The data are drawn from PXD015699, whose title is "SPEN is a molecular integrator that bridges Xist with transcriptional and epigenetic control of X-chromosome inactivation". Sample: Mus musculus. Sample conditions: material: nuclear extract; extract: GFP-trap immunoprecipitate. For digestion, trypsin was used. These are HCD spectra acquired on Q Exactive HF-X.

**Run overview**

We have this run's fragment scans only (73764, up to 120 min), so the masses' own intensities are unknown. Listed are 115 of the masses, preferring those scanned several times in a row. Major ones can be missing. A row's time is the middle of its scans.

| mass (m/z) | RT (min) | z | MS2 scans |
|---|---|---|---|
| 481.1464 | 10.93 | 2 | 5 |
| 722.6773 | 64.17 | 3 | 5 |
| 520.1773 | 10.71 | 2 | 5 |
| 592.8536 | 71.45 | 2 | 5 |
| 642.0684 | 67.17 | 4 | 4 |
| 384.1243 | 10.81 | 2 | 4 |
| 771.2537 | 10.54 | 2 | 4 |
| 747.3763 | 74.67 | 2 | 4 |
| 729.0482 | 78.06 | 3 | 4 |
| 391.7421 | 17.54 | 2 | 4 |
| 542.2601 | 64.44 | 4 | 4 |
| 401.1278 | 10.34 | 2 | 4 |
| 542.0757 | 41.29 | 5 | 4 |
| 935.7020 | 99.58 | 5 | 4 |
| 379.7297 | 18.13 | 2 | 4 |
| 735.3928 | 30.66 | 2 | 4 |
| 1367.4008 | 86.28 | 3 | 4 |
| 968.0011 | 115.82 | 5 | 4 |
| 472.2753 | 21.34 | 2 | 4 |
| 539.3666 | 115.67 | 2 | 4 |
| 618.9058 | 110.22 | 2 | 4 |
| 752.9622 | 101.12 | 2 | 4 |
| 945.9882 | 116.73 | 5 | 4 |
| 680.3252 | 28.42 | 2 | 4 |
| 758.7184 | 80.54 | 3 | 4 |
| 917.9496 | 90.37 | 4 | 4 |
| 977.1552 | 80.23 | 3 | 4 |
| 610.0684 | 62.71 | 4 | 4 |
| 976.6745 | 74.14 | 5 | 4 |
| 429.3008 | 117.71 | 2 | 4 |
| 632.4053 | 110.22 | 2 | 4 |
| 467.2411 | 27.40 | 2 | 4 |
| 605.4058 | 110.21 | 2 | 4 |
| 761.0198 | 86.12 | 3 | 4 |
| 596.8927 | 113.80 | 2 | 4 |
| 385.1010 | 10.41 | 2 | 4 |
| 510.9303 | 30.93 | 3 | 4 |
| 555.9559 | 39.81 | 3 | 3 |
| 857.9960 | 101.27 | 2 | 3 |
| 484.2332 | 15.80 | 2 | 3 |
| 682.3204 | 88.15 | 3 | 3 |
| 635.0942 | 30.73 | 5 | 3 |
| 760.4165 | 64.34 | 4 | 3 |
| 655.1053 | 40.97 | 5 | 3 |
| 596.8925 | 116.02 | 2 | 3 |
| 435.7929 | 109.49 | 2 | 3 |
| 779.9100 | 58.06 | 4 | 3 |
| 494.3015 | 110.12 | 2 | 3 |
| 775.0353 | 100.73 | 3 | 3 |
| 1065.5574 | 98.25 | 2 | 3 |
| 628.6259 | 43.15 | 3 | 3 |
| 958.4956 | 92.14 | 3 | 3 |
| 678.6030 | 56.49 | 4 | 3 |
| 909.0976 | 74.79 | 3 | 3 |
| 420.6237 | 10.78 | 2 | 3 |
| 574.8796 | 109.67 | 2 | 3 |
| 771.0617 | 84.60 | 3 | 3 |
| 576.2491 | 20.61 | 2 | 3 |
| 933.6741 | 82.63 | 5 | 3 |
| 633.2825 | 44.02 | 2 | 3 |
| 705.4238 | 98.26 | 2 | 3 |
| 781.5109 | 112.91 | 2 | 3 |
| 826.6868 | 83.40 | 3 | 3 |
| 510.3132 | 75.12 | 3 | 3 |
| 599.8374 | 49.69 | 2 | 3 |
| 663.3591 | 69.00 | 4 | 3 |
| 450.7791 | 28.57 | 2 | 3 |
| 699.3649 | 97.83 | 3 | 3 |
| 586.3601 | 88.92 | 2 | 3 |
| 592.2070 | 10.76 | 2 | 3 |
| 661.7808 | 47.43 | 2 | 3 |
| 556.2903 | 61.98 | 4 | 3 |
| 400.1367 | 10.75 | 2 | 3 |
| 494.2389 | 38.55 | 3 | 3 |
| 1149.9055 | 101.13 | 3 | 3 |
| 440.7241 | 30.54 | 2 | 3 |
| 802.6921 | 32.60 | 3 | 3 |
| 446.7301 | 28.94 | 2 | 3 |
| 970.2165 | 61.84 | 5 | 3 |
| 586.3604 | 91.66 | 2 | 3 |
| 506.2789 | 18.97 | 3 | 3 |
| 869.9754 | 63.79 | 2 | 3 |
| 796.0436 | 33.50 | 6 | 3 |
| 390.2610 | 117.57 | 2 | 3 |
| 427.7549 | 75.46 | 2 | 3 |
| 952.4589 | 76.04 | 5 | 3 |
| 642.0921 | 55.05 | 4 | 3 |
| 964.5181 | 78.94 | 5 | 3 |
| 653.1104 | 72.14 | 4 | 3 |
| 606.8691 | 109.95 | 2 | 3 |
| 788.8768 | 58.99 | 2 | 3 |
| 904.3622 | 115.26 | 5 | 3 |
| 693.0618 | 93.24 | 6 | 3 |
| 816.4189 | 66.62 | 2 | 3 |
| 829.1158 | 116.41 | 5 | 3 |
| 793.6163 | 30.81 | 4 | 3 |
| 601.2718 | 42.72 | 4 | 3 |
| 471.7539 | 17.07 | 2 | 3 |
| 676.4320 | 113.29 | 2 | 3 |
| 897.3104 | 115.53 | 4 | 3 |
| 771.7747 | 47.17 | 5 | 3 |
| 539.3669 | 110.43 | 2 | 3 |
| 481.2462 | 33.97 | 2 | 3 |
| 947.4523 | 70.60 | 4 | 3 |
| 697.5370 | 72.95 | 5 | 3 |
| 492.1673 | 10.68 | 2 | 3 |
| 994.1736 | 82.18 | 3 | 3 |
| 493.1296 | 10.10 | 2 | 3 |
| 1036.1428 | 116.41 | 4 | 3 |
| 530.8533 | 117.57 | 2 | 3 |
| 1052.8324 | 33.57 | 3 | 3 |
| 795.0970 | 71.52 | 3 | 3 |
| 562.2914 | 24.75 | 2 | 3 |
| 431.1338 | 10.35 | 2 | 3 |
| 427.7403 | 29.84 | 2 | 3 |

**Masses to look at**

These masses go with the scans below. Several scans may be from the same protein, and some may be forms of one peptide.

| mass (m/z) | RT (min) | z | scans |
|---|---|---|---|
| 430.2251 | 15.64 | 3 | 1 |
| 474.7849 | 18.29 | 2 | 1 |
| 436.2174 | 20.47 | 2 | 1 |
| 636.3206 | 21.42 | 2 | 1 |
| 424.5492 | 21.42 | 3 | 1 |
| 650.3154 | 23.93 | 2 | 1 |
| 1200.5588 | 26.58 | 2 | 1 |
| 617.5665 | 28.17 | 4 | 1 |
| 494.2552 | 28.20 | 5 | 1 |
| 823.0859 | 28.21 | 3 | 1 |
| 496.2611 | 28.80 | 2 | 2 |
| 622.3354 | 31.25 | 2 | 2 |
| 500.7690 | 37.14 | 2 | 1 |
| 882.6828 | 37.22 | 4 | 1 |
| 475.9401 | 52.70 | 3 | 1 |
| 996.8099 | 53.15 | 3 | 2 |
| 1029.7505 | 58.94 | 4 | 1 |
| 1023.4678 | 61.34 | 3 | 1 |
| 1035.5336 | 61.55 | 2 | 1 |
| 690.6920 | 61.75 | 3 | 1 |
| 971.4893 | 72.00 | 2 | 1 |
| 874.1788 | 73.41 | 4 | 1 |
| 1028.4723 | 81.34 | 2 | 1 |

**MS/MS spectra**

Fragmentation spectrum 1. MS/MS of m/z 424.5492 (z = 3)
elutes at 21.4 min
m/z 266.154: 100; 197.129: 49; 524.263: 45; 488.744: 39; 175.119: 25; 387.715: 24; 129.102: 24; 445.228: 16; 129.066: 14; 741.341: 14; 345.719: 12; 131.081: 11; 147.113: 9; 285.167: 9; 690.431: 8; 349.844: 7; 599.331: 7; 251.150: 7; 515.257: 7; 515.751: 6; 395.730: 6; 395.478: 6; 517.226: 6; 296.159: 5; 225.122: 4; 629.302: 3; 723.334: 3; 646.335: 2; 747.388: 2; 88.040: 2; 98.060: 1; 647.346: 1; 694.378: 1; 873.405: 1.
Proposed peptide: [Gln->pyro-Glu]-QIASDKDARER [0.99]
Source protein: Nuclear receptor corepressor 1 (Ncor1, Q60974)
What each peak is:
  175.12 y(1) +R
  266.15 y(4)^2+ +ARE
  387.72 y(6)^2+ +KD
  445.23 y(7)^2+ +D
  488.74 y(8)^2+ +S
  524.26 y(9)^2+ +A
  349.84 y(9)^3+
  225.12 b(2) +[Gln->pyro-Glu]-QI
  296.16 b(3) +A
  741.34 b(7)
  629.30 y(5)-NH3
  515.26 y(9)-H2O^2+
  515.75 y(9)-NH3^2+
  723.33 b(7)-H2O
  197.13 a(2)
  88.04 immonium D

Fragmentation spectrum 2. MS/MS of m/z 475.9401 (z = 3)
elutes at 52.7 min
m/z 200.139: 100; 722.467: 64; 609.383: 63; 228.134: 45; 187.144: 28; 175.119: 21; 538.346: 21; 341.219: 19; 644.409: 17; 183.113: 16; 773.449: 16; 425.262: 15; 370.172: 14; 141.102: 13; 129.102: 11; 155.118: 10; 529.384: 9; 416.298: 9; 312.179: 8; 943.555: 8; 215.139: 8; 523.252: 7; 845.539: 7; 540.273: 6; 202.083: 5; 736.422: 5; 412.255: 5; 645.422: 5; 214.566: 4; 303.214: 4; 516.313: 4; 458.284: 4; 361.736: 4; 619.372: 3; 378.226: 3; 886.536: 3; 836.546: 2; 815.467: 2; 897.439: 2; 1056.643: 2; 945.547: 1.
Proposed peptide: PASNLGLEDIIRK [0.99]
Source protein: Nuclear receptor corepressor 1 (Ncor1, Q60974)
What each peak is:
  303.21 y(2) +RK
  416.30 y(3) +I
  529.38 y(4) +I
  644.41 y(5) +D
  773.45 y(6) +E
  886.54 y(7) +L
  943.56 y(8) +G
  1056.64 y(9) +L
  370.17 b(4)
  540.27 b(6) +LG
  897.44 b(9) +LED
  129.10 y(1)-H2O
  200.14 y(3)-NH3^2+
  378.23 y(6)-H2O^2+
  523.25 b(6)-NH3
  141.10 a(2)
  228.13 a(3)
  202.08 int(SN)

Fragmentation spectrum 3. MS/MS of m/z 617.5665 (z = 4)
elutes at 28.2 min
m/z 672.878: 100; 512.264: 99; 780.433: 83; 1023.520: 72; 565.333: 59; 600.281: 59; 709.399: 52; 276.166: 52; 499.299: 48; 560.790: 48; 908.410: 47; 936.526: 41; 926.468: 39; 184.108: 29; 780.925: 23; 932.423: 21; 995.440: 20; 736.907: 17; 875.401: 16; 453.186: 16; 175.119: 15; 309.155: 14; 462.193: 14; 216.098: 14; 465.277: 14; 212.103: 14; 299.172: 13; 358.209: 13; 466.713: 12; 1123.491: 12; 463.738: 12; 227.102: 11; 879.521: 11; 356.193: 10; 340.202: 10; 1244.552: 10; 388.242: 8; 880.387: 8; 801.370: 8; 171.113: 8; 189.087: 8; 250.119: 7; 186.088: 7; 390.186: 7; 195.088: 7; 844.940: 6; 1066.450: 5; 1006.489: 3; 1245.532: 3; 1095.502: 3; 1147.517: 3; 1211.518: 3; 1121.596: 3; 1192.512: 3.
Proposed peptide: TSSRYSPESQSQTVLHPRPGPR [0.90]
Source protein: Nuclear receptor corepressor 1 (Ncor1, Q60974)
What each peak is:
  175.12 y(1) +R
  340.20 y(6)^2+
  465.28 y(8)^2+ +LH
  565.33 y(10)^2+ +TV
  672.88 y(12)^2+ +SQ
  736.91 y(13)^2+ +Q
  780.43 y(14)^2+ +S
  844.94 y(15)^2+ +E
  189.09 b(2) +TS
  390.19 b(7)^2+
  908.41 b(8) +E
  995.44 b(9) +S
  1123.49 b(10) +Q
  1192.51 b(11)-H2O
  1095.50 a(10)

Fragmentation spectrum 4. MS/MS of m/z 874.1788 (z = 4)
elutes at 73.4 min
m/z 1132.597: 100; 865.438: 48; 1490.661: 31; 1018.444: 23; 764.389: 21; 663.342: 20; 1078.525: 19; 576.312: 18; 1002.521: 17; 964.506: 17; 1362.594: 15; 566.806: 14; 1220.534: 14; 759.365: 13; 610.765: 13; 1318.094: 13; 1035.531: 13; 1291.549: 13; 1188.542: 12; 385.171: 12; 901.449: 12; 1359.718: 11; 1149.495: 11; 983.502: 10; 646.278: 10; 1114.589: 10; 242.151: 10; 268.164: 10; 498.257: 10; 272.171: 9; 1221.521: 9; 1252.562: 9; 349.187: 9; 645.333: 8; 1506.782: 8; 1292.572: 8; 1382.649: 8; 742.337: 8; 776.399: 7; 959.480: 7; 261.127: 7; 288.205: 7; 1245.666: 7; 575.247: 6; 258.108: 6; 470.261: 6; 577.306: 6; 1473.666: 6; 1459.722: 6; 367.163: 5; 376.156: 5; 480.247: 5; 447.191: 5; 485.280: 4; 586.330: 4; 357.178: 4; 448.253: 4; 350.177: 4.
Proposed peptide: KLNSSGGGDSDMAAAQPGTEIFNLPAVTTSGAVSSR [0.98]
Source protein: Nuclear receptor corepressor 1 (Ncor1, Q60974)
What each peak is:
  349.19 y(3) +SSR
  448.25 y(4) +V
  576.31 y(6) +GA
  663.34 y(7) +S
  764.39 y(8) +T
  865.44 y(9) +T
  964.51 y(10) +V
  1035.53 y(11) +A
  1132.60 y(12) +P
  566.81 y(12)^2+
  1245.67 y(13) +L
  1359.72 y(14) +N
  1506.78 y(15) +F
  1002.52 y(20)^2+
  1018.44 b(11)
  1149.50 b(12) +M
  575.25 b(12)^2+
  1220.53 b(13) +A
  610.77 b(13)^2+
  1291.55 b(14) +A
  646.28 b(14)^2+
  1362.59 b(15) +A
  1490.66 b(16) +Q
  1459.72 b(30)^2+
  645.33 y(7)-H2O
  1114.59 y(12)-H2O
  268.16 int(PAV)
  385.17 int(PGTE)
  470.26 int(PAVTT)
  498.26 int(PGTEI)

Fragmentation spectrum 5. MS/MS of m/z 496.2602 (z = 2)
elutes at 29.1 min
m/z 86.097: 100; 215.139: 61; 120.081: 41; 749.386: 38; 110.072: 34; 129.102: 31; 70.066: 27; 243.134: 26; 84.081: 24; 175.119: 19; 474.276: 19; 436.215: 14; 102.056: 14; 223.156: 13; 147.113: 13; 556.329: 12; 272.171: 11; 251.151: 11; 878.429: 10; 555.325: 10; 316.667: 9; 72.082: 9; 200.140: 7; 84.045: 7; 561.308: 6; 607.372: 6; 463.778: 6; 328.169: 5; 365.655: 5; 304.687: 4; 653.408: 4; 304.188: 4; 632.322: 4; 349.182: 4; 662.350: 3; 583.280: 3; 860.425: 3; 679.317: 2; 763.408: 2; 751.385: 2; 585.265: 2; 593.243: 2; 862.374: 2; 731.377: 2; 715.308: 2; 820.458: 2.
Proposed peptide: LESTSPMVK [0.99]
Source protein: Nuclear receptor corepressor 1 (Ncor1, Q60974)
What each peak is:
  147.11 y(1) +K
  474.28 y(4) +PMV
  561.31 y(5) +S
  662.35 y(6) +T
  749.39 y(7) +S
  878.43 y(8) +E
  243.13 b(2) +LE
  129.10 y(1)-H2O
  731.38 y(7)-H2O
  860.43 y(8)-H2O
  215.14 a(2)
  328.17 int(PMV)
  70.07 immonium P
  72.08 immonium V
  84.05 immonium E-H2O
  84.08 immonium K-NH3
  86.10 immonium L/I
  102.06 immonium E

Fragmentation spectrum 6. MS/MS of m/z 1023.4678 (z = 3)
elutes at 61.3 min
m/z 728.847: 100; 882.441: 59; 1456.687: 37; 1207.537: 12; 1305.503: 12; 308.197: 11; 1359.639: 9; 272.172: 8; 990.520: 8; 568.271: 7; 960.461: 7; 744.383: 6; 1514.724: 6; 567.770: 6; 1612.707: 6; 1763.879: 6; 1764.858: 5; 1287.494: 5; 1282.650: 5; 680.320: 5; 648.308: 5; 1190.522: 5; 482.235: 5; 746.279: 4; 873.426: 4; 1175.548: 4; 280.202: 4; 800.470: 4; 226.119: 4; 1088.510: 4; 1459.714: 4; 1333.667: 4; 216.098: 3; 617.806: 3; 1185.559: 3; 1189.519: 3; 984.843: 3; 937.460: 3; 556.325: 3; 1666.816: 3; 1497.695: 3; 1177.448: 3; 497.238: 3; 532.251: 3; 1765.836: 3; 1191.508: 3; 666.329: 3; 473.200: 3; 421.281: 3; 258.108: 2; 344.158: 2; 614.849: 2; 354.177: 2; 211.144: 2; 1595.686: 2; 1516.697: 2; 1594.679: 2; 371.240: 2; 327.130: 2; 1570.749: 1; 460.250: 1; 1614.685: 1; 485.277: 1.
Proposed peptide: SQQES[Phospho]PSPQQQPPLPPSSQSEGMGQVPR [0.70] / SQQESPS[Phospho]PQQQPPLPPSSQSEGMGQVPR [0.25]
Source protein: Nuclear receptor corepressor 1 (Ncor1, Q60974)
What each peak is under the best match:
  272.17 y(2) +PR
  371.24 y(3) +V
  556.33 y(5) +GQ
  744.38 y(7) +GM
  873.43 y(8) +E
  960.46 y(9) +S
  1088.51 y(10) +Q
  1175.55 y(11) +S
  1359.64 y(13) +PS
  680.32 y(13)^2+
  1456.69 y(14) +P
  728.85 y(14)^2+
  1666.82 y(16) +PL
  1763.88 y(17) +P
  882.44 y(17)^2+
  216.10 b(2) +SQ
  344.16 b(3) +Q
  473.20 b(4) +E
  1177.45 b(10)
  1305.50 b(11) +Q
  1612.71 b(14) +PPL
  937.46 y(18)-H2O^2+
  327.13 b(3)-NH3
  1207.54 b(11)-H3PO4
  1287.49 b(11)-H2O
  1514.72 b(14)-H3PO4
  1594.68 b(14)-H2O
  1595.69 b(14)-NH3
  211.14 int(PL)
  226.12 int(PQ)
  258.11 int(QE)
  308.20 int(PPL)
  354.18 int(PQQ)
  482.24 int(PQQQ)
  497.24 int(PPSSQ)

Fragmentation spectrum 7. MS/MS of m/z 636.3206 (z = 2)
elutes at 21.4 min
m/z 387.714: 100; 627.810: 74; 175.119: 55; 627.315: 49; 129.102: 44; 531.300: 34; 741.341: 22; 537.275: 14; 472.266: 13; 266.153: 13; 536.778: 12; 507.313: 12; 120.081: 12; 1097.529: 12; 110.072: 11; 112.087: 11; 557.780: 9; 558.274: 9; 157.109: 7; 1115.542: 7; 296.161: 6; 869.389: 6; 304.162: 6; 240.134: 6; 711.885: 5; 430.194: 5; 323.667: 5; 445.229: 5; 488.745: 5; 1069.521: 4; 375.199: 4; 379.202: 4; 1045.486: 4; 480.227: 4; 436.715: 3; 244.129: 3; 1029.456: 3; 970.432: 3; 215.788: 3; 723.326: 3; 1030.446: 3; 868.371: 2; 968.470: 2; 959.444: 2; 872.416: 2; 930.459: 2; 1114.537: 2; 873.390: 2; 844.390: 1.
The same neutral mass as scan 1, at another charge and at about the same time. The peaks in common include that scan's b(3), b(7), y(1), y(6)^2+, y(7)^2+ and y(8)^2+.
Proposed peptide: [Gln->pyro-Glu]-QIASDKDARER [0.98]
Source protein: Nuclear receptor corepressor 1 (Ncor1, Q60974)
What each peak is:
  175.12 y(1) +R
  304.16 y(2) +E
  531.30 y(4) +AR
  323.67 y(5)^2+ +D
  387.71 y(6)^2+ +K
  445.23 y(7)^2+ +D
  488.75 y(8)^2+ +S
  296.16 b(3) +[Gln->pyro-Glu]-QIA
  741.34 b(7)
  1097.53 b(10) +ARE
  157.11 y(1)-H2O
  379.20 y(6)-NH3^2+
  872.42 y(7)-NH3
  436.72 y(7)-NH3^2+
  480.23 y(8)-NH3^2+
  723.33 b(7)-H2O
  627.32 precursor-H2O^2+
  627.81 precursor-NH3^2+
  244.13 int(DK)
  430.19 int(DKDA)
  112.09 immonium R-NH3

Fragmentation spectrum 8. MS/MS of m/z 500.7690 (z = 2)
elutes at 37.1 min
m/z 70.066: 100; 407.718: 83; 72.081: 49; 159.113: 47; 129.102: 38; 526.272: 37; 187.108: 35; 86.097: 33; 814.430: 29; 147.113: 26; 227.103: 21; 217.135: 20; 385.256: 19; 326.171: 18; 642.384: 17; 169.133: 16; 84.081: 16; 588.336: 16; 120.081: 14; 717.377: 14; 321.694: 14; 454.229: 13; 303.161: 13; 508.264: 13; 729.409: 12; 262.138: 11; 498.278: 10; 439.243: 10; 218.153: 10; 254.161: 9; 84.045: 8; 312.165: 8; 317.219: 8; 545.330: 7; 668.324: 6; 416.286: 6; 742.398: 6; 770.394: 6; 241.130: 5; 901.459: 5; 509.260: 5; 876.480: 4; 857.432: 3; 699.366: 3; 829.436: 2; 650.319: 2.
Proposed peptide: VSPENLVDK [0.99]
Source protein: Nuclear receptor corepressor 1 (Ncor1, Q60974)
What each peak is:
  147.11 y(1) +K
  262.14 y(2) +D
  588.34 y(5) +NLV
  717.38 y(6) +E
  814.43 y(7) +P
  407.72 y(7)^2+
  901.46 y(8) +S
  187.11 b(2) +VS
  129.10 y(1)-H2O
  699.37 y(6)-H2O
  159.11 a(2)
  227.10 int(PE)
  454.23 int(PENL)
  668.32 int(PENLVD)
  70.07 immonium P
  72.08 immonium V
  84.05 immonium E-H2O
  84.08 immonium K-NH3
  86.10 immonium L/I
Likely also present: RPGQSPFSPEVVAK (3+), giving b(2) 254.16, y(3) 317.22, y(4) 416.29, b(4) 439.24, b(5) 526.27, y(5) 545.33, y(6) 642.38, y(7) 729.41, b(7) 770.39, b(8) 857.43, y(8) 876.48

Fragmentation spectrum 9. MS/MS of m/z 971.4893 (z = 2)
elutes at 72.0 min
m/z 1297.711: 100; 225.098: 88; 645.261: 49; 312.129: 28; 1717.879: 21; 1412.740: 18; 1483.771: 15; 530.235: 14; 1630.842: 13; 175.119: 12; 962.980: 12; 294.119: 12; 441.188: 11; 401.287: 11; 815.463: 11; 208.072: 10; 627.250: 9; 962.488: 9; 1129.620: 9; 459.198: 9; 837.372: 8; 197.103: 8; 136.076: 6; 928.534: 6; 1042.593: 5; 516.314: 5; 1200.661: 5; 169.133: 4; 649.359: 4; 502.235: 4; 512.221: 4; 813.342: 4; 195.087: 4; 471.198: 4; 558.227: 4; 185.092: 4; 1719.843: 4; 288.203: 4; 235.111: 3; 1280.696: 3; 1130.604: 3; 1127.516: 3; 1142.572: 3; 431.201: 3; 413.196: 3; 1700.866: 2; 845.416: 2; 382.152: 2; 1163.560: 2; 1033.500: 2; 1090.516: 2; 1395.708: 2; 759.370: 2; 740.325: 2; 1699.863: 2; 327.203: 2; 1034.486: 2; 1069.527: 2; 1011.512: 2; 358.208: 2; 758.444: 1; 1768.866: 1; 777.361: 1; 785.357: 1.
Proposed peptide: SHSFADPASNLGLEDIIR [0.99]
Source protein: Nuclear receptor corepressor 1 (Ncor1, Q60974)
What each peak is:
  175.12 y(1) +R
  288.20 y(2) +I
  401.29 y(3) +I
  516.31 y(4) +D
  758.44 y(6) +LE
  815.46 y(7) +G
  1042.59 y(9) +NL
  1129.62 y(10) +S
  1200.66 y(11) +A
  1297.71 y(12) +P
  649.36 y(12)^2+
  1412.74 y(13) +D
  1483.77 y(14) +A
  1630.84 y(15) +F
  1717.88 y(16) +S
  225.10 b(2) +SH
  312.13 b(3) +S
  459.20 b(4) +F
  530.24 b(5) +A
  645.26 b(6) +D
  1127.52 b(11)
  1280.70 y(12)-NH3
  1395.71 y(13)-NH3
  1699.86 y(16)-H2O
  1700.87 y(16)-NH3
  294.12 b(3)-H2O
  441.19 b(4)-H2O
  512.22 b(5)-H2O
  627.25 b(6)-H2O
  197.10 a(2)
  431.20 a(4)
  962.49 precursor-H2O^2+
  962.98 precursor-NH3^2+

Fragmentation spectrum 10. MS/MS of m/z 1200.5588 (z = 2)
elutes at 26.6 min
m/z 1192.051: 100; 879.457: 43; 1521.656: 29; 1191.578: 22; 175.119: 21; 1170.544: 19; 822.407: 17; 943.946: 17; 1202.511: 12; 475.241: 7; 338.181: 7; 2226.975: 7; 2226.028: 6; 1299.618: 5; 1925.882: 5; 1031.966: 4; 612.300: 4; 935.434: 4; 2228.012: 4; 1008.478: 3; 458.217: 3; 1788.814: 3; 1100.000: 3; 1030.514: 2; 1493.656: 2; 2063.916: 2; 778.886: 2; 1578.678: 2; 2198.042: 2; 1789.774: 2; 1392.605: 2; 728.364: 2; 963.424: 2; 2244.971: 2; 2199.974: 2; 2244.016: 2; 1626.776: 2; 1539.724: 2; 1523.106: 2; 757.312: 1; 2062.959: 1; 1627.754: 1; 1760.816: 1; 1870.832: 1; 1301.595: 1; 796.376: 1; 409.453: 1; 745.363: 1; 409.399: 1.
Proposed peptide: ANQAENESTRQYEGPLHHYR [0.99]
Source protein: Nuclear receptor corepressor 1 (Ncor1, Q60974)
What each peak is:
  175.12 y(1) +R
  338.18 y(2) +Y
  475.24 y(3) +H
  612.30 y(4) +H
  879.46 y(7) +GPL
  1299.62 y(10) +QYE
  728.36 y(11)^2+ +R
  778.89 y(12)^2+ +T
  822.41 y(13)^2+ +S
  943.95 y(15)^2+ +NE
  1008.48 y(16)^2+ +E
  757.31 b(7)
  1392.61 b(12)
  1521.66 b(13) +E
  1578.68 b(14) +G
  1788.81 b(16) +PL
  1925.88 b(17) +H
  2062.96 b(18) +H
  1031.97 b(18)^2+
  2226.03 b(19) +Y
  458.22 y(3)-NH3
  1539.72 y(12)-NH3
  1626.78 y(13)-NH3
  935.43 y(15)-NH3^2+
  1493.66 a(13)
  1760.82 a(16)
  1192.05 precursor-NH3^2+

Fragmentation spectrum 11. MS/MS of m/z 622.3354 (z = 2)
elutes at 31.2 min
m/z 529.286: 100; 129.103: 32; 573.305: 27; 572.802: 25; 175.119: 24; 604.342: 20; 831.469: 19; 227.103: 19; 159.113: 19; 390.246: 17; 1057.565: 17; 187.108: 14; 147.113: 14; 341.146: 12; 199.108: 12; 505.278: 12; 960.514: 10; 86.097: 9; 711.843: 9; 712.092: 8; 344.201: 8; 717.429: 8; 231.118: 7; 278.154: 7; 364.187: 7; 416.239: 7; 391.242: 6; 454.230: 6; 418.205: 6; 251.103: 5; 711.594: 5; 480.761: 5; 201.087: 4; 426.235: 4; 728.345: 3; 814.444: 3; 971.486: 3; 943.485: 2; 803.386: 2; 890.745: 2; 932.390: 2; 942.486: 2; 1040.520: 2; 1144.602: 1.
Relative to scan 8, the neutral mass is about 243.13 Da heavier. The peaks in common include that scan's b(2). Shifted by that mass: scan 8's y(1) to 390.25 (y(3) here), y(2) to 505.28 (y(4) here), y(5) to 831.47 (y(7) here), y(6) to 960.51 (y(8) here), y(7) to 1057.57 (y(9) here).
Proposed peptide: VSPENLVDKSR [0.99]
Source protein: Nuclear receptor corepressor 1 (Ncor1, Q60974)
What each peak is:
  175.12 y(1) +R
  390.25 y(3) +KS
  505.28 y(4) +D
  604.34 y(5) +V
  717.43 y(6) +L
  831.47 y(7) +N
  416.24 y(7)^2+
  960.51 y(8) +E
  480.76 y(8)^2+
  1057.57 y(9) +P
  529.29 y(9)^2+
  1144.60 y(10) +S
  572.80 y(10)^2+
  187.11 b(2) +VS
  814.44 y(7)-NH3
  943.49 y(8)-NH3
  159.11 a(2)
  199.11 int(PE-CO)
  227.10 int(PE)
  341.15 int(PEN)
  454.23 int(PENL)
  86.10 immonium L/I
  573.31 y(10)^2+ isotope

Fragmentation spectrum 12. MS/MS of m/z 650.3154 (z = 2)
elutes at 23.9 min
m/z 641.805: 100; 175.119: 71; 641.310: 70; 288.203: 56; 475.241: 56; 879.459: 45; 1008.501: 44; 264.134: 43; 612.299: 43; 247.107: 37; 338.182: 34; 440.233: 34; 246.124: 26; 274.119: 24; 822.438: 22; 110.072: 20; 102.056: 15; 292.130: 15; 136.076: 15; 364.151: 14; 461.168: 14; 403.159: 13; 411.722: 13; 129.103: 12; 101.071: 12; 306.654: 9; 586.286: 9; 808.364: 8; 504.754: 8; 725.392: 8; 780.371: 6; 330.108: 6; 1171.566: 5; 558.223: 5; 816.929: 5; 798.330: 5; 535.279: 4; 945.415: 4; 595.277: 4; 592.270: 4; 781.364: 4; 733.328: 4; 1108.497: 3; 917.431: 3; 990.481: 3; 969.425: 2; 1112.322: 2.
Against scan 10, the neutral mass is about 1100.49 Da lighter. The peaks in common include scan 10's y(1), y(2), y(3), y(4) and y(7).
Proposed peptide: QYEGPLHHYR [0.99]
Source protein: Nuclear receptor corepressor 1 (Ncor1, Q60974)
What each peak is:
  175.12 y(1) +R
  338.18 y(2) +Y
  475.24 y(3) +H
  612.30 y(4) +H
  822.44 y(6) +PL
  411.72 y(6)^2+
  879.46 y(7) +G
  440.23 y(7)^2+
  1008.50 y(8) +E
  504.75 y(8)^2+
  1171.57 y(9) +Y
  586.29 y(9)^2+
  292.13 b(2) +QY
  595.28 y(4)-NH3
  274.12 b(2)-H2O
  403.16 b(3)-H2O
  461.17 b(4)-NH3
  558.22 b(5)-NH3
  808.36 b(7)-NH3
  945.42 b(8)-NH3
  101.07 a(1)
  264.13 a(2)
  641.31 precursor-H2O^2+
  641.81 precursor-NH3^2+
  102.06 immonium E
  110.07 immonium H
  136.08 immonium Y

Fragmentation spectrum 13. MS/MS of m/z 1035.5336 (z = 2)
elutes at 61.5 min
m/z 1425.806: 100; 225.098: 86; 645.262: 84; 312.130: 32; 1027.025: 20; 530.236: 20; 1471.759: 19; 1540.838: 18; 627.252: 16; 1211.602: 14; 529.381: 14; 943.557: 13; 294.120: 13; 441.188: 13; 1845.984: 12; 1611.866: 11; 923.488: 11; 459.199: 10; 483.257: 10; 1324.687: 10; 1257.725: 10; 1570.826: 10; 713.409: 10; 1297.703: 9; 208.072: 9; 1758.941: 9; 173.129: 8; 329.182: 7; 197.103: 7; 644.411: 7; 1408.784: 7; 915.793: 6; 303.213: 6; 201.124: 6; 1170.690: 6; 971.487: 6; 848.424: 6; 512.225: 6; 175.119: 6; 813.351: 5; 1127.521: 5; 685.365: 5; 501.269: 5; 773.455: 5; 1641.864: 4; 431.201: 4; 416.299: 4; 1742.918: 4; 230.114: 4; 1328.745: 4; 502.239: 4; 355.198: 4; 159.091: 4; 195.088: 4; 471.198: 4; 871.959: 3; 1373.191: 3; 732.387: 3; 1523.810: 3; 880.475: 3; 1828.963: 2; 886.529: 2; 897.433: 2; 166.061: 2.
Relative to scan 9, this peptide measures about 128.09 Da heavier. Shared peaks include that scan's b(2), b(3), b(4), b(5), b(6) and b(11). Moved by the same mass: scan 9's y(1) to 303.21 (y(2) here), y(2) to 416.30 (y(3) here), y(3) to 529.38 (y(4) here), y(4) to 644.41 (y(5) here), y(6) to 886.53 (y(7) here).
Proposed peptide: SHSFADPASNLGLEDIIRK [0.99]
Source protein: Nuclear receptor corepressor 1 (Ncor1, Q60974)
What each peak is:
  303.21 y(2) +RK
  416.30 y(3) +I
  529.38 y(4) +I
  644.41 y(5) +D
  773.46 y(6) +E
  886.53 y(7) +L
  943.56 y(8) +G
  1170.69 y(10) +NL
  1257.73 y(11) +S
  1328.75 y(12) +A
  1425.81 y(13) +P
  713.41 y(13)^2+
  1540.84 y(14) +D
  1611.87 y(15) +A
  1758.94 y(16) +F
  1845.98 y(17) +S
  923.49 y(17)^2+
  225.10 b(2) +SH
  312.13 b(3) +S
  459.20 b(4) +F
  530.24 b(5) +A
  645.26 b(6) +D
  813.35 b(8) +PA
  1127.52 b(11) +SNL
  1408.78 y(13)-NH3
  1523.81 y(14)-NH3
  1828.96 y(17)-NH3
  294.12 b(3)-H2O
  441.19 b(4)-H2O
  512.23 b(5)-H2O
  627.25 b(6)-H2O
  197.10 a(2)
  431.20 a(4)
  502.24 a(5)
  1027.03 precursor-NH3^2+
  483.26 int(PASNL)

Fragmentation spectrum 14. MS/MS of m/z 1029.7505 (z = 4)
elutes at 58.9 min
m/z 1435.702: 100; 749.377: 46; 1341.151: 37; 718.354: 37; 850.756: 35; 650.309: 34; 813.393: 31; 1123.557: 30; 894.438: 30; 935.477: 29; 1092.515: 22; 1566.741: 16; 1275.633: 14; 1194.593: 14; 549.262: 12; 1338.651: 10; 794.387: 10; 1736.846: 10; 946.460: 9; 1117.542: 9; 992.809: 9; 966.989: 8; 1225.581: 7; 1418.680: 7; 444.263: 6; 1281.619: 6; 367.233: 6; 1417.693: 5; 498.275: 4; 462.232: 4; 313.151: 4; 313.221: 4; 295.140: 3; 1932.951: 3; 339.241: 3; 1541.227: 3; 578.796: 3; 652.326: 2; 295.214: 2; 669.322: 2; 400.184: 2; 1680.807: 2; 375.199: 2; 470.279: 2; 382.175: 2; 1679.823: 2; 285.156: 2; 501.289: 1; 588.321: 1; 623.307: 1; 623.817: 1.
Proposed peptide: KALMGSFDDKVEDHGVVMSHPVGIMPGSASTSVVTSSEAR [0.90]
Source protein: Nuclear receptor corepressor 1 (Ncor1, Q60974)
What each peak is:
  375.20 y(3) +EAR
  462.23 y(4) +S
  549.26 y(5) +S
  650.31 y(6) +T
  749.38 y(7) +V
  935.48 y(9) +SV
  1123.56 y(11) +ST
  1194.59 y(12) +A
  1281.62 y(13) +S
  1338.65 y(14) +G
  1435.70 y(15) +P
  718.35 y(15)^2+
  1566.74 y(16) +M
  1679.82 y(17) +I
  1736.85 y(18) +G
  1932.95 y(20) +PV
  966.99 y(20)^2+
  313.22 b(3) +KAL
  444.26 b(4) +M
  501.29 b(5) +G
  588.32 b(6) +S
  1092.52 b(20)^2+
  1275.63 b(24)^2+
  850.76 b(24)^3+
  1341.15 b(25)^2+ +M
  894.44 b(25)^3+
  1417.69 y(15)-H2O
  295.21 b(3)-H2O
  652.33 b(12)-H2O^2+
  313.15 int(PGSA)
  367.23 int(PVGI)
  400.18 int(PGSAS)
  498.28 int(PVGIM)

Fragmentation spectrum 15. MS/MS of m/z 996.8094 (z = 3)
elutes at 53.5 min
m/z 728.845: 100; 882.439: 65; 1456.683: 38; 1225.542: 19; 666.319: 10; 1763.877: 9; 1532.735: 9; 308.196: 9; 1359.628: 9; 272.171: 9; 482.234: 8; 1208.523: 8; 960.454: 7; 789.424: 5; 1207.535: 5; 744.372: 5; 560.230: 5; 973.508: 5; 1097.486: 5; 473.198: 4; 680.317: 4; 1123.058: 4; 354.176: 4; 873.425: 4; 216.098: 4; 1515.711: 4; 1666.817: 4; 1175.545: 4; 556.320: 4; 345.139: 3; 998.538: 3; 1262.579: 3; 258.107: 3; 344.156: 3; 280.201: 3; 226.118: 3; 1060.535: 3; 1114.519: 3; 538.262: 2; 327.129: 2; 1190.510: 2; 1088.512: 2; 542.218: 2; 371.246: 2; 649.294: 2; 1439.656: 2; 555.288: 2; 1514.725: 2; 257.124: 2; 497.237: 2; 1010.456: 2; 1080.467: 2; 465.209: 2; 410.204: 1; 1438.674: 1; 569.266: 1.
Proposed peptide: SQQESPSPQQQPPLPPSSQSEGMGQVPR [0.99]
Source protein: Nuclear receptor corepressor 1 (Ncor1, Q60974)
What each peak is:
  272.17 y(2) +PR
  556.32 y(5) +GQV
  873.43 y(8) +EGM
  960.45 y(9) +S
  1088.51 y(10) +Q
  1175.55 y(11) +S
  1262.58 y(12) +S
  1359.63 y(13) +P
  680.32 y(13)^2+
  1456.68 y(14) +P
  728.85 y(14)^2+
  1666.82 y(16) +PL
  1763.88 y(17) +P
  882.44 y(17)^2+
  1123.06 y(21)^2+
  216.10 b(2) +SQ
  344.16 b(3) +Q
  473.20 b(4) +E
  560.23 b(5) +S
  1097.49 b(10)
  1225.54 b(11) +Q
  1532.74 b(14) +PPL
  1438.67 y(14)-H2O
  1439.66 y(14)-NH3
  327.13 b(3)-NH3
  542.22 b(5)-H2O
  1207.54 b(11)-H2O
  1208.52 b(11)-NH3
  1514.73 b(14)-H2O
  1515.71 b(14)-NH3
  226.12 int(PQ)
  257.12 int(QQ)
  258.11 int(QE)
  308.20 int(PPL)
  345.14 int(QES)
  354.18 int(PQQ)
  410.20 int(PSPQ)
  482.23 int(PQQQ)
  497.24 int(PPSSQ)
  538.26 int(PSPQQ)
  666.32 int(PSPQQQ)

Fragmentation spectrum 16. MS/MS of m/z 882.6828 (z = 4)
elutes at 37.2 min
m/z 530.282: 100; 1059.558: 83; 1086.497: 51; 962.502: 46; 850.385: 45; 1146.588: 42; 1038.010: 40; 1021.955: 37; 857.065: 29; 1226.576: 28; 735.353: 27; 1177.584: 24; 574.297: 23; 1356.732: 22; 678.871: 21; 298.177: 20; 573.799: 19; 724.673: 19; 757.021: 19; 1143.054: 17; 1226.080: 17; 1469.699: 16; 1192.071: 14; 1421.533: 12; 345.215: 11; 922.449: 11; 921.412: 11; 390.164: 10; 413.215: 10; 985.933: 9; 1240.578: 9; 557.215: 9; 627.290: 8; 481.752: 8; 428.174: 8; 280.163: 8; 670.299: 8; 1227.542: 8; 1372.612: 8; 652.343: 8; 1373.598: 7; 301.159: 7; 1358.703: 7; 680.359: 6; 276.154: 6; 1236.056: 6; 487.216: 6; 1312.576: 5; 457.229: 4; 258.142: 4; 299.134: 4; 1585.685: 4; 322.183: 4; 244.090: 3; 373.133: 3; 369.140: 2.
Proposed peptide: GSRPGKS[Phospho]PERSHIPSEPYEPISPPQGPAVHEK [0.55] / GSRPGKSPERS[Phospho]HIPSEPYEPISPPQGPAVHEK [0.15]
Source protein: Nuclear receptor corepressor 1 (Ncor1, Q60974), if the peptide is right
What each peak is under the best match:
  276.15 y(2) +EK
  413.22 y(3) +H
  680.36 y(6) +PAV
  962.50 y(9) +PQG
  481.75 y(9)^2+
  1059.56 y(10) +P
  530.28 y(10)^2+
  1146.59 y(11) +S
  573.80 y(11)^2+
  1356.73 y(13) +PI
  678.87 y(13)^2+
  301.16 b(3) +GSR
  1469.70 b(13)
  735.35 b(13)^2+
  627.29 b(17)^3+
  1086.50 b(19)^2+ +YE
  724.67 b(19)^3+
  757.02 b(20)^3+ +P
  258.14 y(2)-H2O
  652.34 b(7)-H3PO4
  670.30 b(12)-NH3^2+
  1226.08 b(22)-H2O^2+
  1226.58 b(22)-NH3^2+
  280.16 int(IPS-H2O)
  298.18 int(IPS)
  390.16 int(EPY)
  487.22 int(PYEP)
  574.30 y(11)^2+ isotope

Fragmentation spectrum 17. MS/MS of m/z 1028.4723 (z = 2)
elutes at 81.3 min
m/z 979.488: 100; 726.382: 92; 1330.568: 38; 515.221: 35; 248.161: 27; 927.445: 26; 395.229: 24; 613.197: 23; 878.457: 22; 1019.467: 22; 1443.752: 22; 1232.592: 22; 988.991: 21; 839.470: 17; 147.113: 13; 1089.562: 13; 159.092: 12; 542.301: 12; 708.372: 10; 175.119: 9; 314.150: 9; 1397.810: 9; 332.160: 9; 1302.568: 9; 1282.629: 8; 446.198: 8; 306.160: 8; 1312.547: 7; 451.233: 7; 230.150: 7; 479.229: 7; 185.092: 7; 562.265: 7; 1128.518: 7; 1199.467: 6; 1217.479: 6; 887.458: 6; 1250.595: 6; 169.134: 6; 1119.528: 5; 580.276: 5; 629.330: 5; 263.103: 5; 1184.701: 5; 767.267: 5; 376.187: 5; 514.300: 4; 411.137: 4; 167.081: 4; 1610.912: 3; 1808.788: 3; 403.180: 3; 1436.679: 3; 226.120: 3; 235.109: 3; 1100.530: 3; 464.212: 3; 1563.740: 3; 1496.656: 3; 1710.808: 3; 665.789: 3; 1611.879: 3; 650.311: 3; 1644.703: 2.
Proposed peptide: SDSRS[Phospho]PGSISYLPSFFTK [0.98]
Source protein: Nuclear receptor corepressor 1 (Ncor1, Q60974)
What each peak is:
  147.11 y(1) +K
  248.16 y(2) +T
  395.23 y(3) +F
  542.30 y(4) +F
  629.33 y(5) +S
  726.38 y(6) +P
  839.47 y(7) +L
  1089.56 y(9) +SY
  1443.75 y(13)
  927.45 y(16)^2+ +SRS[Phospho]
  446.20 b(4)
  613.20 b(5) +S[Phospho]
  767.27 b(7) +PG
  1217.48 b(11)
  1330.57 b(12) +L
  665.79 b(12)^2+
  1808.79 b(16)
  230.15 y(2)-H2O
  708.37 y(6)-H2O
  878.46 y(16)-H3PO4^2+
  515.22 b(5)-H3PO4
  1199.47 b(11)-H2O
  1232.59 b(12)-H3PO4
  1312.55 b(12)-H2O
  1563.74 b(15)-H3PO4
  1644.70 b(15)-NH3
  1710.81 b(16)-H3PO4
  1302.57 a(12)
  979.49 precursor-H3PO4^2+
  1019.47 precursor-H2O^2+
  167.08 int(PS-H2O)
  185.09 int(PS)
  235.11 int(SF)
  314.15 int(PSF-H2O)
  332.16 int(PSF)
  411.14 int(SRS[Phospho])
  479.23 int(PSFF)
  580.28 int(PSFFT)

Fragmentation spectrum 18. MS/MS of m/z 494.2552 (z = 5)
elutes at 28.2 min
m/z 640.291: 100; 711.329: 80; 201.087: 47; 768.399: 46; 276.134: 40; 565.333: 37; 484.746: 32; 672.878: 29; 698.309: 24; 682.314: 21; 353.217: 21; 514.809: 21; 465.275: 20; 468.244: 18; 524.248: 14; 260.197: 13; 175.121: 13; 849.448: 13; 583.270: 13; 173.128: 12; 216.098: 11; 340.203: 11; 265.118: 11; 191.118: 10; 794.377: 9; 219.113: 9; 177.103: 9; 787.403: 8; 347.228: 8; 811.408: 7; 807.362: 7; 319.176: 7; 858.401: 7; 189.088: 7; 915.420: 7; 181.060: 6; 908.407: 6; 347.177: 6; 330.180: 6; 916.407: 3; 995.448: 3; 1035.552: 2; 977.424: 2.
The same neutral mass as scan 3, in a different charge state and at about the same time. The peaks in common include that scan's b(2), b(8), b(9), y(1), y(6)^2+, y(8)^2+, y(10)^2+ and y(12)^2+.
Proposed peptide: TSSRYSPESQSQTVLHPRPGPR [0.90]
Source protein: Nuclear receptor corepressor 1 (Ncor1, Q60974)
What each peak is:
  175.12 y(1) +R
  340.20 y(6)^2+
  465.28 y(8)^2+ +LH
  514.81 y(9)^2+ +V
  565.33 y(10)^2+ +T
  672.88 y(12)^2+ +SQ
  189.09 b(2) +TS
  682.31 b(6)
  908.41 b(8) +PE
  995.45 b(9) +S
  977.42 b(9)-H2O
  711.33 b(13)-H2O^2+

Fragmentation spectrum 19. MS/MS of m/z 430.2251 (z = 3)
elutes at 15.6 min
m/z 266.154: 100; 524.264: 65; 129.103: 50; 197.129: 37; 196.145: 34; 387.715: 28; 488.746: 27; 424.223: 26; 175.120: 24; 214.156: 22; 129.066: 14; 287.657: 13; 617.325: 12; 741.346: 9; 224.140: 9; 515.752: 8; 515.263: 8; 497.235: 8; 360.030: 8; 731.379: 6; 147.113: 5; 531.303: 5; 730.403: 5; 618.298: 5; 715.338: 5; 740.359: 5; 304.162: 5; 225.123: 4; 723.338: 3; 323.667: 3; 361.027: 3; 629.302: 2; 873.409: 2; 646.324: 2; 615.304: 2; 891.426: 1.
Against scan 7, this peptide measures about 17.03 Da heavier. Shared peaks include scan 7's y(1), y(2), y(4), y(5)^2+, y(6)^2+ and y(8)^2+.
Proposed peptide: QIASDKDARER [0.99]
Source protein: Nuclear receptor corepressor 1 (Ncor1, Q60974)
What each peak is:
  175.12 y(1) +R
  304.16 y(2) +E
  531.30 y(4) +AR
  266.15 y(4)^2+
  646.32 y(5) +D
  323.67 y(5)^2+
  387.72 y(6)^2+ +K
  488.75 y(8)^2+ +SD
  524.26 y(9)^2+ +A
  629.30 y(5)-NH3
  515.26 y(9)-H2O^2+
  515.75 y(9)-NH3^2+
  224.14 b(2)-H2O
  225.12 b(2)-NH3
  497.24 b(5)-H2O
  740.36 b(7)-H2O
  741.35 b(7)-NH3
  214.16 a(2)
  424.22 precursor-H2O^3+

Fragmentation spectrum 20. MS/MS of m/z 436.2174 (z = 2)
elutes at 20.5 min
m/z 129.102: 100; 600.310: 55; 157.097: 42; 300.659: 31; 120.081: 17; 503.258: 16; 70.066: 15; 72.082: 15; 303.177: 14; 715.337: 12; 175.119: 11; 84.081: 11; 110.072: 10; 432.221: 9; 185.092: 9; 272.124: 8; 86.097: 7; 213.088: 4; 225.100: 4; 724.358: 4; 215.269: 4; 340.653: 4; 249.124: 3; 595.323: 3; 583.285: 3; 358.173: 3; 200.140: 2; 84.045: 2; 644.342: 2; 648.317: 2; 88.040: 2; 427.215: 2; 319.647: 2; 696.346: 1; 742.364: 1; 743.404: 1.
Proposed peptide: GVDPAEQR [0.99]
Source protein: Nuclear receptor corepressor 1 (Ncor1, Q60974)
What each peak is:
  175.12 y(1) +R
  303.18 y(2) +Q
  432.22 y(3) +E
  503.26 y(4) +A
  600.31 y(5) +P
  300.66 y(5)^2+
  715.34 y(6) +D
  358.17 y(6)^2+
  157.10 b(2) +GV
  272.12 b(3) +D
  583.29 y(5)-NH3
  129.10 a(2)
  427.22 precursor-H2O^2+
  185.09 int(DP-CO)
  213.09 int(DP)
  70.07 immonium P
  72.08 immonium V
  84.05 immonium E-H2O
  88.04 immonium D

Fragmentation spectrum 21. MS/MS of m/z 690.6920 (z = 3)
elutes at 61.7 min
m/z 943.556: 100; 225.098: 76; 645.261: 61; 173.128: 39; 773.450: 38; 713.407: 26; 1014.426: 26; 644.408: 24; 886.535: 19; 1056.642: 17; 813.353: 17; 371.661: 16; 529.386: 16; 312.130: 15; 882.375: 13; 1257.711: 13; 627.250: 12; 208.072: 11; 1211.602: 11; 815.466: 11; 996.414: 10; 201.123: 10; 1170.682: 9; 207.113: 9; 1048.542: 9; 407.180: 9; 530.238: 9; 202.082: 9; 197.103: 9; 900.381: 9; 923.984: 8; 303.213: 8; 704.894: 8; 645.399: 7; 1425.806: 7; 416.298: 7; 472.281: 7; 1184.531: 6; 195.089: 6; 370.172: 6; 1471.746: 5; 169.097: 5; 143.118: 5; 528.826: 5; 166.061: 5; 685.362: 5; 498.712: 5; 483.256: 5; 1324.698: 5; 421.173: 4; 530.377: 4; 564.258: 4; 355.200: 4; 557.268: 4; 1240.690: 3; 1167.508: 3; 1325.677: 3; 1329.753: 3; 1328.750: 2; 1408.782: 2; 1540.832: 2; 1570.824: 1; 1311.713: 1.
Same neutral mass as scan 13, in a different charge state and at about the same time. The peaks in common include scan 13's y(7), y(8), y(10), y(11), y(12), y(13), y(13)^2+ and y(14).
Proposed peptide: SHSFADPASNLGLEDIIRK [0.99]
Source protein: Nuclear receptor corepressor 1 (Ncor1, Q60974)
What each peak is:
  303.21 y(2) +RK
  416.30 y(3) +I
  529.39 y(4) +I
  644.41 y(5) +D
  773.45 y(6) +E
  886.54 y(7) +L
  943.56 y(8) +G
  472.28 y(8)^2+
  1056.64 y(9) +L
  528.83 y(9)^2+
  1170.68 y(10) +N
  1257.71 y(11) +S
  1328.75 y(12) +A
  1425.81 y(13) +P
  713.41 y(13)^2+
  1540.83 y(14) +D
  225.10 b(2) +SH
  312.13 b(3) +S
  530.24 b(5) +FA
  645.26 b(6) +D
  371.66 b(7)^2+ +P
  813.35 b(8) +A
  407.18 b(8)^2+
  900.38 b(9) +S
  1014.43 b(10) +N
  564.26 b(11)^2+ +L
  1184.53 b(12) +G
  1240.69 y(11)-NH3
  1408.78 y(13)-NH3
  704.89 y(13)-NH3^2+
  627.25 b(6)-H2O
  882.38 b(9)-H2O
  996.41 b(10)-H2O
  498.71 b(10)-H2O^2+
  1167.51 b(12)-NH3
  197.10 a(2)
  169.10 int(PA)
  202.08 int(SN)
  370.17 int(PASN)
  421.17 int(SFAD)
  483.26 int(PASNL)
  1329.75 y(12) isotope

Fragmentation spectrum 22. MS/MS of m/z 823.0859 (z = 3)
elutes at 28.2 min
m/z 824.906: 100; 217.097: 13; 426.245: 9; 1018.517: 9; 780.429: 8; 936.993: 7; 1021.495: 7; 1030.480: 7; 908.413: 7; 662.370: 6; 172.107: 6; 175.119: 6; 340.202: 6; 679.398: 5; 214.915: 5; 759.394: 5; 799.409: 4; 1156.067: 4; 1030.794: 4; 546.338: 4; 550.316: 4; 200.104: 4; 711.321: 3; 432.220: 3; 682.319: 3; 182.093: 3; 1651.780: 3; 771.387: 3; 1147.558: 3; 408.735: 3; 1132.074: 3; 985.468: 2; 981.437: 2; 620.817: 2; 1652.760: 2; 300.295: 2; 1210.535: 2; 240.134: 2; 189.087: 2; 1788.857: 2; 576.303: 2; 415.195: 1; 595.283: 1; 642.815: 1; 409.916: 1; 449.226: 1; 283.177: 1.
The same neutral mass as scan 3, at another charge and at about the same time. Shared peaks include that scan's b(2), b(8), y(1), y(6)^2+ and y(14)^2+.
Proposed peptide: TSSRYSPESQSQTVLHPRPGPR [0.90]
Source protein: Nuclear receptor corepressor 1 (Ncor1, Q60974)
What each peak is:
  175.12 y(1) +R
  426.25 y(4) +PGP
  679.40 y(6) +PR
  340.20 y(6)^2+
  408.74 y(7)^2+ +H
  780.43 y(14)^2+
  936.99 y(17)^2+ +SPE
  1018.52 y(18)^2+ +Y
  189.09 b(2) +TS
  432.22 b(4) +SR
  595.28 b(5) +Y
  682.32 b(6) +S
  908.41 b(8) +PE
  1210.54 b(11) +SQS
  1651.78 b(15)
  1788.86 b(16) +H
  1021.50 b(18)^2+ +PR
  662.37 y(6)-NH3
  415.20 b(4)-NH3
  711.32 b(13)-H2O^2+

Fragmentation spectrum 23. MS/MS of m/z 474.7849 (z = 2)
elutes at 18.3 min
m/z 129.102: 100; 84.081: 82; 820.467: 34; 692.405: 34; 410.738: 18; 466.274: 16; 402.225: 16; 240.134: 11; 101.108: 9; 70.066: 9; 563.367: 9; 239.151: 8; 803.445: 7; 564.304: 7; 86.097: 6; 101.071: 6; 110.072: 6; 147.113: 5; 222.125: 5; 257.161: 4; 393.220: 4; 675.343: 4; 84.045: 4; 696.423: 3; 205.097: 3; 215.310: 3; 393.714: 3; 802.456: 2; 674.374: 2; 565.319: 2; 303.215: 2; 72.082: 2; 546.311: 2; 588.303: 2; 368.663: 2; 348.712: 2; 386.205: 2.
Proposed peptide: KQEIFRK [0.99]
Source protein: Nuclear receptor corepressor 1 (Ncor1, Q60974)
What each peak is:
  147.11 y(1) +K
  303.22 y(2) +R
  563.37 y(4) +IF
  692.41 y(5) +E
  820.47 y(6) +Q
  410.74 y(6)^2+
  257.16 b(2) +KQ
  386.21 b(3) +E
  802.46 b(6) +IFR
  129.10 y(1)-H2O
  803.45 y(6)-NH3
  402.23 y(6)-NH3^2+
  239.15 b(2)-H2O
  240.13 b(2)-NH3
  393.22 b(6)-NH3^2+
  101.11 a(1)
  466.27 precursor-NH3^2+
  84.05 immonium E-H2O
  84.08 immonium K-NH3
  86.10 immonium L/I
  101.07 immonium Q

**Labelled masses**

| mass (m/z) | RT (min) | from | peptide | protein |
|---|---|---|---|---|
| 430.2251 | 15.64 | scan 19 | QIASDKDARER | Ncor1 |
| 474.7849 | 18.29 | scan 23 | KQEIFRK | Ncor1 |
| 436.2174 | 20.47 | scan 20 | GVDPAEQR | Ncor1 |
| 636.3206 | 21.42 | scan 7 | [Gln->pyro-Glu]-QIASDKDARER | Ncor1 |
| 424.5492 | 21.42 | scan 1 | [Gln->pyro-Glu]-QIASDKDARER | Ncor1 |
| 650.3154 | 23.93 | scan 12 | QYEGPLHHYR | Ncor1 |
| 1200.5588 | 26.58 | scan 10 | ANQAENESTRQYEGPLHHYR | Ncor1 |
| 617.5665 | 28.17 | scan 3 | TSSRYSPESQSQTVLHPRPGPR | Ncor1 |
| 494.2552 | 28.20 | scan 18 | TSSRYSPESQSQTVLHPRPGPR | Ncor1 |
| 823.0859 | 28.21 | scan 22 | TSSRYSPESQSQTVLHPRPGPR | Ncor1 |
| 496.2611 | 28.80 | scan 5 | LESTSPMVK | Ncor1 |
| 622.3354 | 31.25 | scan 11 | VSPENLVDKSR | Ncor1 |
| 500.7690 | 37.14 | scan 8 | VSPENLVDK | Ncor1 |
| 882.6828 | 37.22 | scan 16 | GSRPGKS[Phospho]PERSHIPSEPYEPISPPQGPAVHEK (uncertain) | Ncor1, if the peptide is right |
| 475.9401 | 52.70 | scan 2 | PASNLGLEDIIRK | Ncor1 |
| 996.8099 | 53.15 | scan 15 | SQQESPSPQQQPPLPPSSQSEGMGQVPR | Ncor1 |
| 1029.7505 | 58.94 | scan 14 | KALMGSFDDKVEDHGVVMSHPVGIMPGSASTSVVTSSEAR | Ncor1 |
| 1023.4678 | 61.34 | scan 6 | SQQES[Phospho]PSPQQQPPLPPSSQSEGMGQVPR (site uncertain) | Ncor1 |
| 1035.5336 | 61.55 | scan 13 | SHSFADPASNLGLEDIIRK | Ncor1 |
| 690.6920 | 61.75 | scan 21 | SHSFADPASNLGLEDIIRK | Ncor1 |
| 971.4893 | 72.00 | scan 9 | SHSFADPASNLGLEDIIR | Ncor1 |
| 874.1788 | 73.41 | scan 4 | KLNSSGGGDSDMAAAQPGTEIFNLPAVTTSGAVSSR | Ncor1 |
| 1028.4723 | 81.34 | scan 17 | SDSRS[Phospho]PGSISYLPSFFTK | Ncor1 |

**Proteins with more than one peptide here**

- Scans 1, 2, 3, 4, 5, 6, 7, 8, 9, 10, 11, 12, 13, 14, 15, 17, 18, 19, 20, 21, 22 and 23: 16 peptides of Nuclear receptor corepressor 1 (Ncor1, Q60974). These scans cover residues 1956-1966, 2015-2062, 2111-2143, 2186-2220 and 2223-2322 of its 2453 residues. Scan 16 may belong here too.